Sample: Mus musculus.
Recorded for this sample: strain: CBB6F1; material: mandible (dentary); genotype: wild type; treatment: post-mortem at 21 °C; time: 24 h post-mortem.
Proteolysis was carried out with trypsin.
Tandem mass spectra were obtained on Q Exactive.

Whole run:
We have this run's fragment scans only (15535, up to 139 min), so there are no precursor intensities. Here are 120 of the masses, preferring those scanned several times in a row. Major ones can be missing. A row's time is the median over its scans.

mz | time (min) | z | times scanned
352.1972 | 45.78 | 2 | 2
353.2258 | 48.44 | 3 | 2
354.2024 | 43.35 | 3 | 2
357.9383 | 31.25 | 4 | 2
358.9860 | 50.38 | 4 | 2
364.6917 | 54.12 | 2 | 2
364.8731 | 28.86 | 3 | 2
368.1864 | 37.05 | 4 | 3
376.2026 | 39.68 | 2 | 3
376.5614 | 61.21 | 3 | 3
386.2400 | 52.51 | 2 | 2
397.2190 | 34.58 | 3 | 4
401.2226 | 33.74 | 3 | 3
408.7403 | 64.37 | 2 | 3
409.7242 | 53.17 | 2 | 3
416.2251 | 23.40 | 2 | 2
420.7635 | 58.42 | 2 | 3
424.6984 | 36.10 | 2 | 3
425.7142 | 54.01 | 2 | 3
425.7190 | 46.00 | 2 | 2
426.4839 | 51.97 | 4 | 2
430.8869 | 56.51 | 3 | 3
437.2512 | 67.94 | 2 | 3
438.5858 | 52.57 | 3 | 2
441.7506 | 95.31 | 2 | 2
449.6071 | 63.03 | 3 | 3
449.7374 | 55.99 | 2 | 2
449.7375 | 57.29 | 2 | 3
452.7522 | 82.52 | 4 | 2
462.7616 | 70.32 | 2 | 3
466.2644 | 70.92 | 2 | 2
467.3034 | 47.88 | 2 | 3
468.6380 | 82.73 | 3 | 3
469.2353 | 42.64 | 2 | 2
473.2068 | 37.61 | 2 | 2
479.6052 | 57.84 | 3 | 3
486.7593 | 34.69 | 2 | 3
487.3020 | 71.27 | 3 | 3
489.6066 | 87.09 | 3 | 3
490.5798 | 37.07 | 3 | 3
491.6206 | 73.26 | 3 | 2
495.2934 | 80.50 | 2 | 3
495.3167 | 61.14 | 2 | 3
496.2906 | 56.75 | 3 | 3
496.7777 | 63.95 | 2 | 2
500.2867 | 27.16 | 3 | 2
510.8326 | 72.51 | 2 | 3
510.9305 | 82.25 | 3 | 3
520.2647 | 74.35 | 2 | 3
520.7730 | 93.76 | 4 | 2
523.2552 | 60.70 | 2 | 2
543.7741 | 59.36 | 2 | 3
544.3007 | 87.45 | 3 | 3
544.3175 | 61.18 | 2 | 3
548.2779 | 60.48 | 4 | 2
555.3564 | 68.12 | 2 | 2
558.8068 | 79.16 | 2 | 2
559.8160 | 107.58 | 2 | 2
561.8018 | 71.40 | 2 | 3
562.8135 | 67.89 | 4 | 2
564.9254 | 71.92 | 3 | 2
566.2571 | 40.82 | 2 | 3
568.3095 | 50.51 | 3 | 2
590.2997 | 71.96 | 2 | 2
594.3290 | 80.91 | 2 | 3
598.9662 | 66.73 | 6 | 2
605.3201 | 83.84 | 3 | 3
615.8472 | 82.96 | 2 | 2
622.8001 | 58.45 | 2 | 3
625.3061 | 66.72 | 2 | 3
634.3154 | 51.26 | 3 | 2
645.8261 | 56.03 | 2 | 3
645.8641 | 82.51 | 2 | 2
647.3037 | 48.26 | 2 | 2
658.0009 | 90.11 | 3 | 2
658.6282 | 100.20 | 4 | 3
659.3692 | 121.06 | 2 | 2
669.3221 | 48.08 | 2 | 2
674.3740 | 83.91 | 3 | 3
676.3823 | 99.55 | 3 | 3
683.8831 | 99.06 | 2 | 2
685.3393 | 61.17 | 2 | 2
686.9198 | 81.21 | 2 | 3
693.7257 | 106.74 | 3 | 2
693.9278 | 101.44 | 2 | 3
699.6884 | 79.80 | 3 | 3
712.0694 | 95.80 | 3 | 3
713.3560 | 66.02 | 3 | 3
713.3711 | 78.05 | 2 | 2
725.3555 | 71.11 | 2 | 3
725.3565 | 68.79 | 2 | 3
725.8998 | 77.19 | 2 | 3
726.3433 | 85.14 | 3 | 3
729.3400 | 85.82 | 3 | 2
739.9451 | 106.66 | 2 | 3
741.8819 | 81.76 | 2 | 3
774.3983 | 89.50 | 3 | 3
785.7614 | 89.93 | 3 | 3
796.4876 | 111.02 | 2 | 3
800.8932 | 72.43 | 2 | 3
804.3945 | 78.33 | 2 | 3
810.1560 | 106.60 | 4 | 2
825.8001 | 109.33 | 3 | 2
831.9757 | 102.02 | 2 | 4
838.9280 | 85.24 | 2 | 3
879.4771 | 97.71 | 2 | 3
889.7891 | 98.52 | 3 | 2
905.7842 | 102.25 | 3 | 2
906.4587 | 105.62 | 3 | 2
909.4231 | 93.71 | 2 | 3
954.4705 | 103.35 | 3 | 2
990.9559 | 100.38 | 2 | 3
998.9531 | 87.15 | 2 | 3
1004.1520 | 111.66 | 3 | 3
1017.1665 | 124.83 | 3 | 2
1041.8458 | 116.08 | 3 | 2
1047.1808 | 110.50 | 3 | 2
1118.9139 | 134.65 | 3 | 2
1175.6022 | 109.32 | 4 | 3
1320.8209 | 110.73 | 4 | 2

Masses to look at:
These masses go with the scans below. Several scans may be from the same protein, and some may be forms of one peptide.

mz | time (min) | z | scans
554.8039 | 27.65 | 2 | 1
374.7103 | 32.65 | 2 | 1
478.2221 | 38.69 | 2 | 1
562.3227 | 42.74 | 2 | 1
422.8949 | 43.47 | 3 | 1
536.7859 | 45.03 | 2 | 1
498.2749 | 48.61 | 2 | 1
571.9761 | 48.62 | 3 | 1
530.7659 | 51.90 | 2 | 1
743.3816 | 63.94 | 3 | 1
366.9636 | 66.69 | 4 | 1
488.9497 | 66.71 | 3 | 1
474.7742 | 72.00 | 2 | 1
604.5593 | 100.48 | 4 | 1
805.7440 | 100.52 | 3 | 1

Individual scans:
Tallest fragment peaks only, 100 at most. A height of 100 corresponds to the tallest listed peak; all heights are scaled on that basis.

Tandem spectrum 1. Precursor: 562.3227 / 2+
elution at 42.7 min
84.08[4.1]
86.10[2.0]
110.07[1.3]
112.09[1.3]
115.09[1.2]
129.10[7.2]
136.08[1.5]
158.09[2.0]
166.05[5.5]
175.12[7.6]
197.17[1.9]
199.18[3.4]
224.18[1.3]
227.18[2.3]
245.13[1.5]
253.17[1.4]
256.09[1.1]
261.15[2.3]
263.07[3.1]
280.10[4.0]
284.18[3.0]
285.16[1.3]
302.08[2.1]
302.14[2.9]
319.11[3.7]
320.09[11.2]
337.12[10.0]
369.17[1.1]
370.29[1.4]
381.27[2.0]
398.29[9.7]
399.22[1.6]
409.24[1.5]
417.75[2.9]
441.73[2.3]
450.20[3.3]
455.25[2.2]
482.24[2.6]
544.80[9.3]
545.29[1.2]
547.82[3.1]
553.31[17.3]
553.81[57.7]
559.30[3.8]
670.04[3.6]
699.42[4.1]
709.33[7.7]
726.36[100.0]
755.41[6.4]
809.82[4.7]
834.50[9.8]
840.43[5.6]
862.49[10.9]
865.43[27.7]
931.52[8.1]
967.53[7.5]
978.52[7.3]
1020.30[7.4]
Interpretation: KIRPFGYSR, very strong, 99%
Source protein: Tenascin-N (Tnn, Q80Z71)
Fragment annotation:
ion	m/z
imm K-NH3	84.08
imm L/I	86.10
imm R-NH3	112.09
imm Y	136.08
y(1)-NH3	158.09
y(1)	175.12
b(2)-H2O	224.18
y(2)-NH3	245.13
a(3)	370.29
b(3)-NH3	381.27
b(3)	398.29
y(7)²⁺	441.73
y(4)	482.24
p-H2O²⁺	553.31
p-NH3²⁺	553.81
b(6)	699.42
y(6)-NH3	709.33
y(6)	726.36
a(7)	834.50
b(7)	862.49
y(7)-NH3	865.43
b(8)-H2O	931.52
y(8)-NH3	978.52

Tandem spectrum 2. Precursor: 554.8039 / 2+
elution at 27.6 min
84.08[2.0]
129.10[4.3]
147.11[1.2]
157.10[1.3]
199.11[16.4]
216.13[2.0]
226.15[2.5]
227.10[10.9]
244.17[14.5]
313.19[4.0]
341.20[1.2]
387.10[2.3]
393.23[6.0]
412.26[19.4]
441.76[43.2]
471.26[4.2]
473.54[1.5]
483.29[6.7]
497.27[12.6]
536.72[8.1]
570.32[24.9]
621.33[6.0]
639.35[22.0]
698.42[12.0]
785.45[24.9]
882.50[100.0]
Interpretation: PEPSKSAPAPK, very strong, 99%
Source protein: Histone H2B type 1-B (H2bc3, Q64475)
Fragment annotation:
ion	m/z
imm K-NH3	84.08
y(1)-H2O	129.10
y(1)	147.11
a(2)	199.11
internal SK	216.13
y(2)-H2O	226.15
b(2)	227.10
y(2)	244.17
internal PSK	313.19
y(7)-NH3²⁺	341.20
y(8)²⁺	393.23
y(4)	412.26
y(9)²⁺	441.76
internal PSKSA	471.26
y(5)	483.29
y(10)-H2O²⁺	497.27
y(6)	570.32
y(7)	698.42
y(8)	785.45
y(9)	882.50

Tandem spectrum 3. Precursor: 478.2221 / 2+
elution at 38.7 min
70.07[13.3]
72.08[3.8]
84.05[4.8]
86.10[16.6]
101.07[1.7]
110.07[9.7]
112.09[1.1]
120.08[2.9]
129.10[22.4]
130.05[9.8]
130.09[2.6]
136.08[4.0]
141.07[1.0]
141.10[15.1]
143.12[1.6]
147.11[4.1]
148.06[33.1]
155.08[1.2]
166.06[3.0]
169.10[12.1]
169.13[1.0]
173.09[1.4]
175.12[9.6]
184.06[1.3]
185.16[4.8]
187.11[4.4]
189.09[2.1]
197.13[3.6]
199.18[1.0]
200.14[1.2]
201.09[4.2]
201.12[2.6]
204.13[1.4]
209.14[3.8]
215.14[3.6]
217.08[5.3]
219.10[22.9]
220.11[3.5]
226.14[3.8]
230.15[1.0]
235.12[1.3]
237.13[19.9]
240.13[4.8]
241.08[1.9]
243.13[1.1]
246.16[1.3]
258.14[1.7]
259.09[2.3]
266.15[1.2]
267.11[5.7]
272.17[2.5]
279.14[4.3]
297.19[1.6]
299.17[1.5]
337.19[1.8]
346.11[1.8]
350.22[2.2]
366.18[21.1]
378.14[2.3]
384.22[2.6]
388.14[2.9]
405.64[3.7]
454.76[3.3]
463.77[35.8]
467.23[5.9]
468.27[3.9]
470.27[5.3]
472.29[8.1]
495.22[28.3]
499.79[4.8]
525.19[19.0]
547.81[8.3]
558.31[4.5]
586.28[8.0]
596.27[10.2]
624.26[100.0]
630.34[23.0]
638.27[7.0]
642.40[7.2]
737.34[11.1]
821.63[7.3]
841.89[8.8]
Interpretation: VHEEEIAE, very strong, 99%
Source protein: Neurofilament light polypeptide (Nefl, P08551)
Fragment annotation:
ion	m/z
imm V	72.08
imm E-H2O	84.05
imm L/I	86.10
imm H	110.07
y(1)-H2O	130.05
y(1)	148.06
y(2)-H2O	201.09
a(2)	209.14
internal EI-CO	215.14
y(2)	219.10
b(2)	237.13
internal EE-H2O	241.08
internal EI	243.13
internal EE	259.09
internal HE	267.11
b(3)	366.18
internal EEE	388.14
b(4)	495.22
internal HEEE	525.19
a(5)	596.27
b(5)	624.26
b(6)	737.34

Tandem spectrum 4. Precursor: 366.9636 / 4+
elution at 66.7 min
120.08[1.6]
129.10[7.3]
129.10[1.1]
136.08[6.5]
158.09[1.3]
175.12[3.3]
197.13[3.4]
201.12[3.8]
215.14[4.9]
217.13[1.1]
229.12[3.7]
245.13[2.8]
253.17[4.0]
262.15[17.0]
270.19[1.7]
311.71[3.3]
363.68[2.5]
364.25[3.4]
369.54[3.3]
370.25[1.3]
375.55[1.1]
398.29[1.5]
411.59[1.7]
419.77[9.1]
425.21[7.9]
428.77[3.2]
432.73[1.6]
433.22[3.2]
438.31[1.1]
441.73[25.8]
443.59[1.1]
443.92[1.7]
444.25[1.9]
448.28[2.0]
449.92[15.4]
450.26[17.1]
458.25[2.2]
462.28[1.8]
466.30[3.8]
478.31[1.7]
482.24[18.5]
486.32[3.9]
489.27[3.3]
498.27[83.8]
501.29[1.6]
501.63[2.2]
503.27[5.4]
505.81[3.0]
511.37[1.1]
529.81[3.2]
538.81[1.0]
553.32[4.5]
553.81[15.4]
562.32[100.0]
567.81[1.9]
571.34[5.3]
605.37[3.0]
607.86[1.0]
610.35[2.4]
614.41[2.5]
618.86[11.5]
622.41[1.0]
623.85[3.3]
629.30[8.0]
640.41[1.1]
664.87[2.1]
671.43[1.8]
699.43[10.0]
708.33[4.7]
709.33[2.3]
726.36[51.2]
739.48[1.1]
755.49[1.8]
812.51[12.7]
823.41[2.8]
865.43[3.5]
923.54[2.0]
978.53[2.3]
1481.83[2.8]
Compared with scan 1, the neutral mass is about 341.19 Da heavier. The peaks in common include scan 1's y(1), y(4), y(6) and y(7)²⁺. Moved by the same mass: scan 1's b(3) to 739.48 (b(6) here).
Interpretation: VELKIRPFGYSR, very strong, 99%
Source protein: Tenascin-N (Tnn, Q80Z71)
Fragment annotation:
ion	m/z
imm F	120.08
imm Y	136.08
y(1)-NH3	158.09
y(1)	175.12
a(2)	201.12
b(2)	229.12
y(2)-NH3	245.13
y(2)	262.15
internal IR	270.19
y(6)²⁺	363.68
b(6)²⁺	370.25
internal KIR	398.29
y(3)	425.21
y(7)-H2O²⁺	432.73
y(7)-NH3²⁺	433.22
y(7)²⁺	441.73
internal RPFG	458.25
y(4)	482.24
y(8)-H2O²⁺	489.27
y(8)²⁺	498.27
internal LKIR	511.37
y(9)-H2O²⁺	553.32
y(9)-NH3²⁺	553.81
y(9)²⁺	562.32
y(10)-NH3²⁺	610.35
y(10)²⁺	618.86
y(5)	629.30
y(6)-NH3	709.33
y(6)	726.36
b(6)	739.48
y(7)-NH3	865.43

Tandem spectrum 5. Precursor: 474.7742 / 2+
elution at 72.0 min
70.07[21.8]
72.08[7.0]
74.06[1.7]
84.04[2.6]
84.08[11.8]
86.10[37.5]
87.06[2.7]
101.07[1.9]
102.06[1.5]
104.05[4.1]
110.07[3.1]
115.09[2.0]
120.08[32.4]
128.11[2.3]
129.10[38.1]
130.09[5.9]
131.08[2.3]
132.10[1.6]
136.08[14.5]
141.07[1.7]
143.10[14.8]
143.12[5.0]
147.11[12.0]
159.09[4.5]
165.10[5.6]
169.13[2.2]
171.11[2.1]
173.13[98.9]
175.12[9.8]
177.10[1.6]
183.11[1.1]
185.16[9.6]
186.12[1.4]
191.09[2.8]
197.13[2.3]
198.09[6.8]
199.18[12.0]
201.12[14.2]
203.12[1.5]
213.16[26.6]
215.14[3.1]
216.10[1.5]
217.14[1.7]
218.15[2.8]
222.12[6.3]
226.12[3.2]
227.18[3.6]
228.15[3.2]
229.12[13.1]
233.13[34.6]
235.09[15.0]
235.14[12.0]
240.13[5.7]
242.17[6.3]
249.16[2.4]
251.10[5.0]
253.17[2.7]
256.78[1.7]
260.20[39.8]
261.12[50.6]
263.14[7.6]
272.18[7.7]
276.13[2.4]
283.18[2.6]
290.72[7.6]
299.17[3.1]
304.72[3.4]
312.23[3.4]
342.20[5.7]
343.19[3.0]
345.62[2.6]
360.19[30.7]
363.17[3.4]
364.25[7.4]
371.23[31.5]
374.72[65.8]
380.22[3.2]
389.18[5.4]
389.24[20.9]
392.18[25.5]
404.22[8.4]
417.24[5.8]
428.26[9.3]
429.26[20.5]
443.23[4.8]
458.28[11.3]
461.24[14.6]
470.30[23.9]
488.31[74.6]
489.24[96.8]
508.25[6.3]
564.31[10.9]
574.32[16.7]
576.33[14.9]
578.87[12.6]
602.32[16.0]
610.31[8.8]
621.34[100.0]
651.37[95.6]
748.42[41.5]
Interpretation: SIPYVELK, very strong, 99%
Source protein: Tenascin-N (Tnn, Q80Z71)
Fragment annotation:
ion	m/z
imm P	70.07
imm V	72.08
imm E-H2O	84.04
imm K-NH3	84.08
imm L/I	86.10
y(1)-H2O	129.10
y(1)-NH3	130.09
imm Y	136.08
y(1)	147.11
a(2)	173.13
b(2)-H2O	183.11
b(2)	201.12
internal VE	229.12
internal PY-CO	233.13
internal YV-CO	235.14
y(2)	260.20
internal PY	261.12
internal YV	263.14
internal VEL	342.20
internal PYV	360.19
y(3)-H2O	371.23
y(6)²⁺	374.72
y(3)	389.24
internal YVE	392.18
b(4)-H2O	443.23
b(4)	461.24
y(4)-H2O	470.30
y(4)	488.31
internal PYVE	489.24
internal PYVEL	602.32
y(5)	651.37
y(6)	748.42

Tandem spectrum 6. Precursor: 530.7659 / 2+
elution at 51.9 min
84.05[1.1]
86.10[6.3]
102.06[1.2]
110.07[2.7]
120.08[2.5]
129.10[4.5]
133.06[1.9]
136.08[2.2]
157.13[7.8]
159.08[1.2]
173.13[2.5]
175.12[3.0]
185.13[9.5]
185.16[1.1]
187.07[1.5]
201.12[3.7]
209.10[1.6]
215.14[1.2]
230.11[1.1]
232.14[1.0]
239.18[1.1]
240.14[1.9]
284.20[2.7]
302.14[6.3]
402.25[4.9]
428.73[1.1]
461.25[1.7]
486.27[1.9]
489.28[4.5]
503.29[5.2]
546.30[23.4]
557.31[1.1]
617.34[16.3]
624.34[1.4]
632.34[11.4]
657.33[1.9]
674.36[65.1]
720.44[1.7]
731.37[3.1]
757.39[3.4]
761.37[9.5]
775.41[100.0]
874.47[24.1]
Interpretation: EGLEETLRN, very strong, 99%
Source protein: Neurofilament light polypeptide (Nefl, P08551)
Fragment annotation:
ion	m/z
imm E-H2O	84.05
imm L/I	86.10
a(1)	102.06
y(1)	133.06
a(2)	159.08
b(2)	187.07
y(3)	402.25
y(7)-H2O²⁺	428.73
y(4)-NH3	486.27
y(4)	503.29
y(5)	632.34
y(6)	761.37
y(7)	874.47

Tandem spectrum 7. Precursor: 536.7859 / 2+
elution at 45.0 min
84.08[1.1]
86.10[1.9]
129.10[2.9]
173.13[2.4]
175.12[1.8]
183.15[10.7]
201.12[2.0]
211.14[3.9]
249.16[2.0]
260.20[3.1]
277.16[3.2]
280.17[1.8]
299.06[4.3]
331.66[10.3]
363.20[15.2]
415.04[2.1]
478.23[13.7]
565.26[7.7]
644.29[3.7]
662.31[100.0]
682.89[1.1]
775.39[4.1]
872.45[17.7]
Interpretation: VTPIPSDSTR, very strong, 99%
Source protein: Small ribosomal subunit protein uS11 (Rps14, P62264)
Fragment annotation:
ion	m/z
imm L/I	86.10
a(2)	173.13
y(1)	175.12
internal PI-CO	183.15
b(2)	201.12
internal PI	211.14
b(3)-H2O	280.17
y(6)²⁺	331.66
y(3)	363.20
y(4)	478.23
y(5)	565.26
y(6)-H2O	644.29
y(6)	662.31
y(7)	775.39
y(8)	872.45

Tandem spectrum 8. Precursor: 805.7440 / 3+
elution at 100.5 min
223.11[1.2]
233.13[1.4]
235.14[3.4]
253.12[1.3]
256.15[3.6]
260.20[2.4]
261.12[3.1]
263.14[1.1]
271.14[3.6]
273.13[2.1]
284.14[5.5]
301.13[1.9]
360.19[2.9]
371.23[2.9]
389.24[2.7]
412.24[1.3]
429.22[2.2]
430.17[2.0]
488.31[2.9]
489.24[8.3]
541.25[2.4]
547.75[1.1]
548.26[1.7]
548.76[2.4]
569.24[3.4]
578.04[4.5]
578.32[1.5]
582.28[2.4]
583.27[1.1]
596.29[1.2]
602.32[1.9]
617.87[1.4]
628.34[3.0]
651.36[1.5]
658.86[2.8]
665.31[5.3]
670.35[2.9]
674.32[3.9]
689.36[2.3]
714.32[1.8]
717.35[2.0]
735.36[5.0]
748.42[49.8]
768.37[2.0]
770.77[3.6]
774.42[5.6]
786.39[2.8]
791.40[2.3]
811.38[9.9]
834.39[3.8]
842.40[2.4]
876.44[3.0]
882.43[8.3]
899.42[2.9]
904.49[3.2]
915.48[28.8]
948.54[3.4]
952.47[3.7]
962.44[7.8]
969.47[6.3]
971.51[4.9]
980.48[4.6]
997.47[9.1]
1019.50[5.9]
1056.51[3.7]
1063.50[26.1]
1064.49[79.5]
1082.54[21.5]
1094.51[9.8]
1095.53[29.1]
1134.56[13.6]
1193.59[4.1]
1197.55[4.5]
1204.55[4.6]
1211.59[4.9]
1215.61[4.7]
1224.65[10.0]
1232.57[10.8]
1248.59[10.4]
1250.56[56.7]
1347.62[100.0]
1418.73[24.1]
Compared with scan 5, the neutral mass is about 1466.68 Da heavier. Shared peaks include that scan's y(2), y(3), y(4), y(5) and y(6).
Interpretation: GVNWEPWKGHEFSIPYVELK, very strong, 99%
Source protein: Tenascin-N (Tnn, Q80Z71)
Fragment annotation:
ion	m/z
y(2)	260.20
b(3)	271.14
internal PYV	360.19
y(3)-H2O	371.23
y(3)	389.24
internal PWK	412.24
internal NWE	430.17
y(4)	488.31
internal PYVE	489.24
b(5)-NH3	569.24
b(10)²⁺	596.29
y(5)	651.36
b(6)-H2O	665.31
internal PWKGHE	735.36
y(6)	748.42
b(14)²⁺	834.39
y(15)²⁺	915.48
y(8)	948.54
y(16)-NH3²⁺	971.51
y(10)	1224.65
y(12)	1418.73

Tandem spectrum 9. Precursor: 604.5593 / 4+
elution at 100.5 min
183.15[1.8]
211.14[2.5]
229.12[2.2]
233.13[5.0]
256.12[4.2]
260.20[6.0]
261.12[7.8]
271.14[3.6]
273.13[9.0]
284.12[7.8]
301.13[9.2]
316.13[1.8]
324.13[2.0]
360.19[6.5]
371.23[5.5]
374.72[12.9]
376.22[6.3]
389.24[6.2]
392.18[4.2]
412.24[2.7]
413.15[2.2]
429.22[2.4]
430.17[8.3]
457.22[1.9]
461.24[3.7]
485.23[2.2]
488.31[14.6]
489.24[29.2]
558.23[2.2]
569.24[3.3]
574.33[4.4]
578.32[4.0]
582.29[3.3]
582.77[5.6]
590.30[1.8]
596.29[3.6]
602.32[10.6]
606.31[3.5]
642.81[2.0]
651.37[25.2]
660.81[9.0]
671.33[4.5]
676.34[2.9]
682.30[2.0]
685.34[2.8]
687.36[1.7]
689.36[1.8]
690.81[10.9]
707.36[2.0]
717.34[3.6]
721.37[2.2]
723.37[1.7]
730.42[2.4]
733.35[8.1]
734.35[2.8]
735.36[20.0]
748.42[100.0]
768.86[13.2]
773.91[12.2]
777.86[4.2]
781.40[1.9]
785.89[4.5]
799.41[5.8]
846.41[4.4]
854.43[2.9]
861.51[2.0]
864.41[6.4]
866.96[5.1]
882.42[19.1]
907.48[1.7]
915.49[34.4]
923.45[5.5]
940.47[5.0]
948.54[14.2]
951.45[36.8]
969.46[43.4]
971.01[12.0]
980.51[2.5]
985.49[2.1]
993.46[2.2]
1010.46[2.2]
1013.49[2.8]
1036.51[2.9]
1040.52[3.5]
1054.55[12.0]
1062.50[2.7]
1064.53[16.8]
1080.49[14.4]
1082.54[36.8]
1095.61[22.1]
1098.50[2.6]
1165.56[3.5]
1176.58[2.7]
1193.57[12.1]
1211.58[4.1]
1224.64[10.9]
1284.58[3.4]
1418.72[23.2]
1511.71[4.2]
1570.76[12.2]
Same neutral mass as scan 8, at another charge and at about the same time. The peaks in common include that scan's y(3), y(4), y(5), y(6), y(8), y(10), y(12) and y(15)²⁺.
Interpretation: GVNWEPWKGHEFSIPYVELK, very strong, 99%
Source protein: Tenascin-N (Tnn, Q80Z71)
Fragment annotation:
ion	m/z
internal IP-CO	183.15
internal IP	211.14
internal VE	229.12
internal PY-CO	233.13
y(2)	260.20
internal PY	261.12
b(3)	271.14
internal NW-CO	273.13
internal NW	301.13
internal WE	316.13
internal GHE	324.13
internal PYV	360.19
y(3)-H2O	371.23
y(6)²⁺	374.72
y(3)	389.24
internal YVE	392.18
internal PWK	412.24
a(4)	429.22
internal NWE	430.17
b(4)	457.22
internal SIPY	461.24
y(4)	488.31
internal PYVE	489.24
b(5)-NH3	569.24
y(19)⁴⁺	590.30
b(10)²⁺	596.29
internal PYVEL	602.32
internal PWKGH	606.31
y(5)	651.37
b(11)²⁺	660.81
b(17)³⁺	676.34
y(6)-H2O	730.42
b(12)²⁺	734.35
internal PWKGHE	735.36
y(6)	748.42
b(13)-H2O²⁺	768.86
y(13)²⁺	773.91
b(13)²⁺	777.86
y(7)	861.51
y(14)²⁺	866.96
y(15)²⁺	915.49
y(8)	948.54
y(16)-H2O²⁺	971.01
b(9)-H2O	1036.51
y(17)-NH3²⁺	1064.53
y(9)	1095.61
y(10)	1224.64
y(12)	1418.72

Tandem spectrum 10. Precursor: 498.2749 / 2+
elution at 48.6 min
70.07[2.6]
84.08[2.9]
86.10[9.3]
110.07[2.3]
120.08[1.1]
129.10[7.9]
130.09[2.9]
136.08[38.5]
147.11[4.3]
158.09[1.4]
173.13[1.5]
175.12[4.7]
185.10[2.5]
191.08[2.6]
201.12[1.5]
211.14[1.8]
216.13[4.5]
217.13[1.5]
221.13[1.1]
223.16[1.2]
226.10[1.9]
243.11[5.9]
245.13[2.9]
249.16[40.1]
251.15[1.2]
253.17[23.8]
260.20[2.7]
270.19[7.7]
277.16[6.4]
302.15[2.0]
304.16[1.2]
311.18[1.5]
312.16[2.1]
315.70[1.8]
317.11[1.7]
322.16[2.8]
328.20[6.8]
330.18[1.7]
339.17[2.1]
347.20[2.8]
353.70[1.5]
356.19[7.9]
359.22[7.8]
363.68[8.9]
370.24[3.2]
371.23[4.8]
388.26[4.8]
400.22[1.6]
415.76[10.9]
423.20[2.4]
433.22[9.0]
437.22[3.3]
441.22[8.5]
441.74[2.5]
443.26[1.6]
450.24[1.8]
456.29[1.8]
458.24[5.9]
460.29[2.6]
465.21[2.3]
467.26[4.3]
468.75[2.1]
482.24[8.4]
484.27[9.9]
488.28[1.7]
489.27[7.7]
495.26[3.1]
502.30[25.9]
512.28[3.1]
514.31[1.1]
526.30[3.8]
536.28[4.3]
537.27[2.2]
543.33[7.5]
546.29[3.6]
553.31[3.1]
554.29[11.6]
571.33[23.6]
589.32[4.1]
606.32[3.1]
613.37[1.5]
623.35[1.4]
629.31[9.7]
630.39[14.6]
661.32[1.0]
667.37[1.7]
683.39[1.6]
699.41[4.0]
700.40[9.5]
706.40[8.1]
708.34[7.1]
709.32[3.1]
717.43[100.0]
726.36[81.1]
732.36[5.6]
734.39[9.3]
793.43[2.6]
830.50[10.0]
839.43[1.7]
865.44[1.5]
Compared with scan 1, this peptide measures about 128.10 Da lighter. Recurring here: that scan's y(1), y(4) and y(6). Shifted by that mass: that scan's b(3) to 270.19 (b(2) here), b(7) to 734.39 (b(6) here).
Interpretation: IRPFGYSR, very strong, 99%
Source protein: Tenascin-N (Tnn, Q80Z71)
Fragment annotation:
ion	m/z
imm P	70.07
imm L/I	86.10
imm F	120.08
imm Y	136.08
y(1)-NH3	158.09
y(1)	175.12
y(2)-NH3	245.13
b(2)-NH3	253.17
b(2)	270.19
internal PFG	302.15
y(6)²⁺	363.68
y(7)-NH3²⁺	433.22
y(4)-NH3	465.21
y(4)	482.24
p-H2O²⁺	489.27
b(4)	514.31
y(5)	629.31
y(6)	726.36
b(6)	734.39
y(7)-NH3	865.44

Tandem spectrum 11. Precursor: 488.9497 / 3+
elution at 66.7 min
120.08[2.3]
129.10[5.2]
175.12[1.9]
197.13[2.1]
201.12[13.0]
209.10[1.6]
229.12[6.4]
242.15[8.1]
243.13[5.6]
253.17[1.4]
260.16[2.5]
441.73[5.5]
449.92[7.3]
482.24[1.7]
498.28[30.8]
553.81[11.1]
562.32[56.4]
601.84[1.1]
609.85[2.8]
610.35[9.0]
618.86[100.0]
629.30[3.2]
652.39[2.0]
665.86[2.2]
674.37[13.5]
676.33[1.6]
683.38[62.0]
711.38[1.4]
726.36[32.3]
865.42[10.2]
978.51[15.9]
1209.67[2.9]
The same neutral mass as scan 4, in a different charge state and at about the same time. Shared peaks include scan 4's y(1), y(4), y(5), y(6), y(7)²⁺, y(8)²⁺, y(9)²⁺ and y(10)²⁺.
Interpretation: VELKIRPFGYSR, very strong, 99%
Source protein: Tenascin-N (Tnn, Q80Z71)
Fragment annotation:
ion	m/z
imm F	120.08
y(1)	175.12
a(2)	201.12
b(2)	229.12
internal EL	243.13
y(7)²⁺	441.73
y(4)	482.24
y(8)²⁺	498.28
y(9)-NH3²⁺	553.81
y(9)²⁺	562.32
y(10)-H2O²⁺	609.85
y(10)-NH3²⁺	610.35
y(10)²⁺	618.86
y(5)	629.30
y(11)²⁺	683.38
y(6)	726.36
y(7)-NH3	865.42
y(8)-NH3	978.51

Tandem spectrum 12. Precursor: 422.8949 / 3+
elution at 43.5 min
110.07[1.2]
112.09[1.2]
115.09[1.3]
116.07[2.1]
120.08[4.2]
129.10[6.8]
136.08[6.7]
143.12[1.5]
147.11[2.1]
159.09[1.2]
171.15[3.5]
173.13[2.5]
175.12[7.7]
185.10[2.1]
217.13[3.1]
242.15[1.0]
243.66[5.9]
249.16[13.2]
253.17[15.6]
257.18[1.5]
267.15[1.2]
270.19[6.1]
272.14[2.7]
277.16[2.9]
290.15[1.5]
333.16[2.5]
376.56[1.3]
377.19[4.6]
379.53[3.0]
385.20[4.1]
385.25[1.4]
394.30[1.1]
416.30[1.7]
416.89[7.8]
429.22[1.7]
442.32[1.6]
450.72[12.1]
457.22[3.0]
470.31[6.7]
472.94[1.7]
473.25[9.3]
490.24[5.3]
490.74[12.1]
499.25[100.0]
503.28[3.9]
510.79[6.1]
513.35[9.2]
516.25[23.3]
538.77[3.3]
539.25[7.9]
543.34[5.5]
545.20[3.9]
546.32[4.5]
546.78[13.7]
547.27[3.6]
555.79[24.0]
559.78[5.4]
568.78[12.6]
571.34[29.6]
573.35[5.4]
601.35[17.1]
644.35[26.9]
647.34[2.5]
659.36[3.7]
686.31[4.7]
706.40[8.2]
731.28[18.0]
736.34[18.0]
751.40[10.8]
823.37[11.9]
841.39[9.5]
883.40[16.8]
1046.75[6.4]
Compared with scan 10, this peptide measures about 271.13 Da heavier. Shared peaks include that scan's b(2) and y(1). Shifted by that mass, divided by the ion's charge: that scan's y(6)²⁺ to 499.25 (y(8)²⁺ here).
Interpretation: IRPFGYSRDR, strong, 95%
Source protein: Tenascin-N (Tnn, Q80Z71)
Fragment annotation:
ion	m/z
imm R-NH3	112.09
imm F	120.08
imm Y	136.08
y(1)	175.12
b(2)-NH3	253.17
y(4)²⁺	267.15
b(2)	270.19
y(2)-H2O	272.14
y(2)	290.15
y(8)³⁺	333.16
y(6)²⁺	377.19
y(9)³⁺	385.20
p-H2O³⁺	416.89
y(3)-NH3	429.22
y(7)²⁺	450.72
y(8)-H2O²⁺	490.24
y(8)²⁺	499.25
y(4)-NH3	516.25
a(5)	543.34
b(9)²⁺	546.78
y(9)-NH3²⁺	568.78
b(5)	571.34
y(6)-NH3	736.34
y(7)-NH3	883.40

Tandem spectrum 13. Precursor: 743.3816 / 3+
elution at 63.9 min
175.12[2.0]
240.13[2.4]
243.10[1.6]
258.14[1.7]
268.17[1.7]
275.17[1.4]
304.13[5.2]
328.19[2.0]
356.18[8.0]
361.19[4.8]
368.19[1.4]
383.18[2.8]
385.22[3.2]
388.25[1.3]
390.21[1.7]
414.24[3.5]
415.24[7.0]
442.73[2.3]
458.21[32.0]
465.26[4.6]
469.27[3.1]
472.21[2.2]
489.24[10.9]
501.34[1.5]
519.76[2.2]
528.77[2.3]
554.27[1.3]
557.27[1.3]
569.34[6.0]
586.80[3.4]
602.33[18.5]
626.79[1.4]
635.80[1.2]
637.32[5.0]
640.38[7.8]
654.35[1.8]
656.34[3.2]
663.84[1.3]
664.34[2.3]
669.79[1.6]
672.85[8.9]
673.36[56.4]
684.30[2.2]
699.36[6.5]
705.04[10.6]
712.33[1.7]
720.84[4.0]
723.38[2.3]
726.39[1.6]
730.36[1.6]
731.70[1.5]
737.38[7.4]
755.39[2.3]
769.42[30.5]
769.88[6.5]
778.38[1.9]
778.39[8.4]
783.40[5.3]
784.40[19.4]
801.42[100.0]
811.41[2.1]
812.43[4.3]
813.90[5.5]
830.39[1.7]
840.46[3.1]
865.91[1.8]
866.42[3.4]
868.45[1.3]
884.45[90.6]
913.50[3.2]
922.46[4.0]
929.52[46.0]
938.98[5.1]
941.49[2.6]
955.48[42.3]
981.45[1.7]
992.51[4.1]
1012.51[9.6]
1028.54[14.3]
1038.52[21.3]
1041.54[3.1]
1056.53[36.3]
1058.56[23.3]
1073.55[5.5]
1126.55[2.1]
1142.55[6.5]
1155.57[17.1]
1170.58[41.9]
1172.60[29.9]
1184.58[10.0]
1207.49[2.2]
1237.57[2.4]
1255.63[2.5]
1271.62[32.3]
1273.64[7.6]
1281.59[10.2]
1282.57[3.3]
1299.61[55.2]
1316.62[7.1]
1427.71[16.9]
Interpretation: DLRLAAEDATNEKQALQGER, very strong, 99%
Source protein: Neurofilament light polypeptide (Nefl, P08551)
Fragment annotation:
ion	m/z
y(1)	175.12
internal EK-H2O	240.13
internal EK	258.14
y(6)-H2O²⁺	328.19
y(3)	361.19
b(3)-NH3	368.19
b(3)	385.22
b(8)²⁺	442.73
y(8)²⁺	465.26
y(4)-NH3	472.21
y(4)	489.24
b(10)-H2O²⁺	519.76
b(10)²⁺	528.77
b(5)	569.34
y(10)²⁺	586.80
y(5)	602.33
y(11)²⁺	637.32
b(6)	640.38
y(6)-NH3	656.34
y(12)-H2O²⁺	663.84
y(12)-NH3²⁺	664.34
y(12)²⁺	672.85
y(6)	673.36
y(19)³⁺	705.04
y(13)²⁺	730.36
p-H2O³⁺	737.38
b(7)	769.42
b(14)-NH3²⁺	769.88
b(14)²⁺	778.39
y(7)-H2O	783.40
y(7)-NH3	784.40
y(7)	801.42
b(15)²⁺	813.90
y(15)²⁺	830.39
y(16)²⁺	865.91
b(8)-H2O	866.42
b(8)	884.45
y(17)²⁺	922.46
y(8)	929.52
b(9)	955.48
a(10)	1028.54
b(10)-H2O	1038.52
y(9)-NH3	1041.54
b(10)	1056.53
y(9)	1058.56
y(10)-NH3	1155.57
b(11)	1170.58
y(10)	1172.60
y(11)-H2O	1255.63
a(12)	1271.62
y(11)	1273.64
b(12)-H2O	1281.59
b(12)-NH3	1282.57
b(12)	1299.61
b(13)	1427.71

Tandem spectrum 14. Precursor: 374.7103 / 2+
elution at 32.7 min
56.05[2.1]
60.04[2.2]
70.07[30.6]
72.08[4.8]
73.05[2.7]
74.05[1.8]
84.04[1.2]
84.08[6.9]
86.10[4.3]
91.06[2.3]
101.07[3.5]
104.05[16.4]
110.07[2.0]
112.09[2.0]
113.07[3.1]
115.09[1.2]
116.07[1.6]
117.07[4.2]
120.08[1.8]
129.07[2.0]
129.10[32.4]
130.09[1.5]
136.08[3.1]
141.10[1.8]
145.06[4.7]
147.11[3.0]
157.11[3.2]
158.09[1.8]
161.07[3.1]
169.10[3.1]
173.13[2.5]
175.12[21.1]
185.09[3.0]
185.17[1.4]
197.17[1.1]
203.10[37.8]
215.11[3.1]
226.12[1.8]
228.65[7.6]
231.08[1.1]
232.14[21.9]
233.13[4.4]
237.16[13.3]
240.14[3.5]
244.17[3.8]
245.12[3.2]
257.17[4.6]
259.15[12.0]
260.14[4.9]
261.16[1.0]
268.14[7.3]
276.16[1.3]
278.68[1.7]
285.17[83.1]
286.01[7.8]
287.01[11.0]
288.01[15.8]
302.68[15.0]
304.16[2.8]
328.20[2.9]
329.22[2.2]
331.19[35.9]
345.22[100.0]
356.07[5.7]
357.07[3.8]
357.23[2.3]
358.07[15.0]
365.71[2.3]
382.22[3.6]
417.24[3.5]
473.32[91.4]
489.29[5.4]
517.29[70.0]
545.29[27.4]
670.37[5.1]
Interpretation: SGMKIGR, very strong, 99%
Source protein: Small ribosomal subunit protein uS11 (Rps14, P62264)
Fragment annotation:
ion	m/z
a(1)	60.04
imm K-NH3	84.08
imm L/I	86.10
imm M	104.05
imm R-NH3	112.09
a(2)	117.07
b(2)	145.06
y(1)-H2O	157.11
y(1)-NH3	158.09
y(1)	175.12
y(2)-NH3	215.11
y(4)-NH3²⁺	228.65
y(2)	232.14
y(4)²⁺	237.16
internal MK	260.14
y(5)²⁺	302.68
y(3)-NH3	328.20
y(6)²⁺	331.19
y(3)	345.22
p-H2O²⁺	365.71
y(4)	473.32

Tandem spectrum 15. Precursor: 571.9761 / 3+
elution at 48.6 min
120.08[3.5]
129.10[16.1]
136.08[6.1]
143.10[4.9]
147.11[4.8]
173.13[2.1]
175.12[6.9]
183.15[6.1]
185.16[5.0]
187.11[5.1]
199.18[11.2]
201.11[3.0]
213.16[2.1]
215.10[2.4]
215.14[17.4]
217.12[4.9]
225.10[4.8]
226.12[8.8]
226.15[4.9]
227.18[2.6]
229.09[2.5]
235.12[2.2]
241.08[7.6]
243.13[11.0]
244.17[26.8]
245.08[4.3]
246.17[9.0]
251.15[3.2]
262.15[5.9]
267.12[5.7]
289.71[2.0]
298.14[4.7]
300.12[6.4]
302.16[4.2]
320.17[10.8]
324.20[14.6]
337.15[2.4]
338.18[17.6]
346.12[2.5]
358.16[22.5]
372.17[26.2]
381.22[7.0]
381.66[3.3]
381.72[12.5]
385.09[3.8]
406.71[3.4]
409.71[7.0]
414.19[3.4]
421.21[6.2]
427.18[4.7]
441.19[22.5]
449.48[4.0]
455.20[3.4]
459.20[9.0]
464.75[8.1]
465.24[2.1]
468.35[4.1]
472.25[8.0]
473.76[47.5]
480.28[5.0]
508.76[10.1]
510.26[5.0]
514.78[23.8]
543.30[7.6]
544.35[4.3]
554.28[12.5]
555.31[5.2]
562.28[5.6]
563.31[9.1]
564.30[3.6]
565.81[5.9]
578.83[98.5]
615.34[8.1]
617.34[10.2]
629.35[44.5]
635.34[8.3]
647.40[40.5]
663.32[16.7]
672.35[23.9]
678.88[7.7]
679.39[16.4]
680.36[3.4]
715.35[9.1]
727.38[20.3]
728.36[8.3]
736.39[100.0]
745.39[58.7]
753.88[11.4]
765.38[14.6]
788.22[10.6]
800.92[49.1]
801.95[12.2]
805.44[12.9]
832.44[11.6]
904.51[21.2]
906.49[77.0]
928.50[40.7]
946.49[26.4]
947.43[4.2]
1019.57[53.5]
Interpretation: IEDVTPIPSDSTRRK, very strong, 99%
Source protein: Small ribosomal subunit protein uS11 (Rps14, P62264)
Fragment annotation:
ion	m/z
y(1)-H2O	129.10
y(1)	147.11
internal DV-CO	187.11
internal DV	215.10
a(2)	215.14
b(2)	243.13
internal ED	245.08
internal PSD	300.12
y(5)²⁺	324.20
b(3)	358.16
y(6)²⁺	381.72
y(8)-H2O²⁺	464.75
y(8)-NH3²⁺	465.24
y(8)²⁺	473.76
y(10)²⁺	578.83
y(11)²⁺	629.35
y(5)	647.40
y(12)²⁺	678.88
y(13)-H2O²⁺	727.38
y(13)²⁺	736.39
y(6)-NH3	745.39
y(14)²⁺	800.92
y(7)-NH3	832.44
y(8)-H2O	928.50
y(8)	946.49

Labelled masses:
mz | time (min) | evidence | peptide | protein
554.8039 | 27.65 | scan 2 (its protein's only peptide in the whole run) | PEPSKSAPAPK | H2bc3 (rests on one peptide)
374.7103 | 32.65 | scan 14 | SGMKIGR | Rps14
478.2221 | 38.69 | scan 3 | VHEEEIAE | Nefl
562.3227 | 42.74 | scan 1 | KIRPFGYSR | Tnn
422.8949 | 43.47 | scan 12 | IRPFGYSRDR | Tnn
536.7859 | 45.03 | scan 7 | VTPIPSDSTR | Rps14
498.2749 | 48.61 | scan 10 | IRPFGYSR | Tnn
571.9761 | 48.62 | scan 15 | IEDVTPIPSDSTRRK | Rps14
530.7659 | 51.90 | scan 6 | EGLEETLRN | Nefl
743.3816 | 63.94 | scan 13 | DLRLAAEDATNEKQALQGER | Nefl
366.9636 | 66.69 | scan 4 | VELKIRPFGYSR | Tnn
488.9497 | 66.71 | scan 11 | VELKIRPFGYSR | Tnn
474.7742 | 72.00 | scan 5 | SIPYVELK | Tnn
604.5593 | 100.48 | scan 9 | GVNWEPWKGHEFSIPYVELK | Tnn
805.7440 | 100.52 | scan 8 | GVNWEPWKGHEFSIPYVELK | Tnn

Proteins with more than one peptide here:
- Scans 1, 4, 5, 8, 9, 10, 11 and 12: 6 peptides of Tenascin-N (Tnn, Q80Z71). These scans cover residues 1516-1545 of its 1560 residues.
- Scans 3, 6 and 13: 3 peptides of Neurofilament light polypeptide (Nefl, P08551). These scans cover residues 145-173 and 226-233 of its 543 residues.
- Scans 7, 14 and 15: 3 peptides of Small ribosomal subunit protein uS11 (Rps14, P62264). These scans cover residues 122-143 of its 151 residues.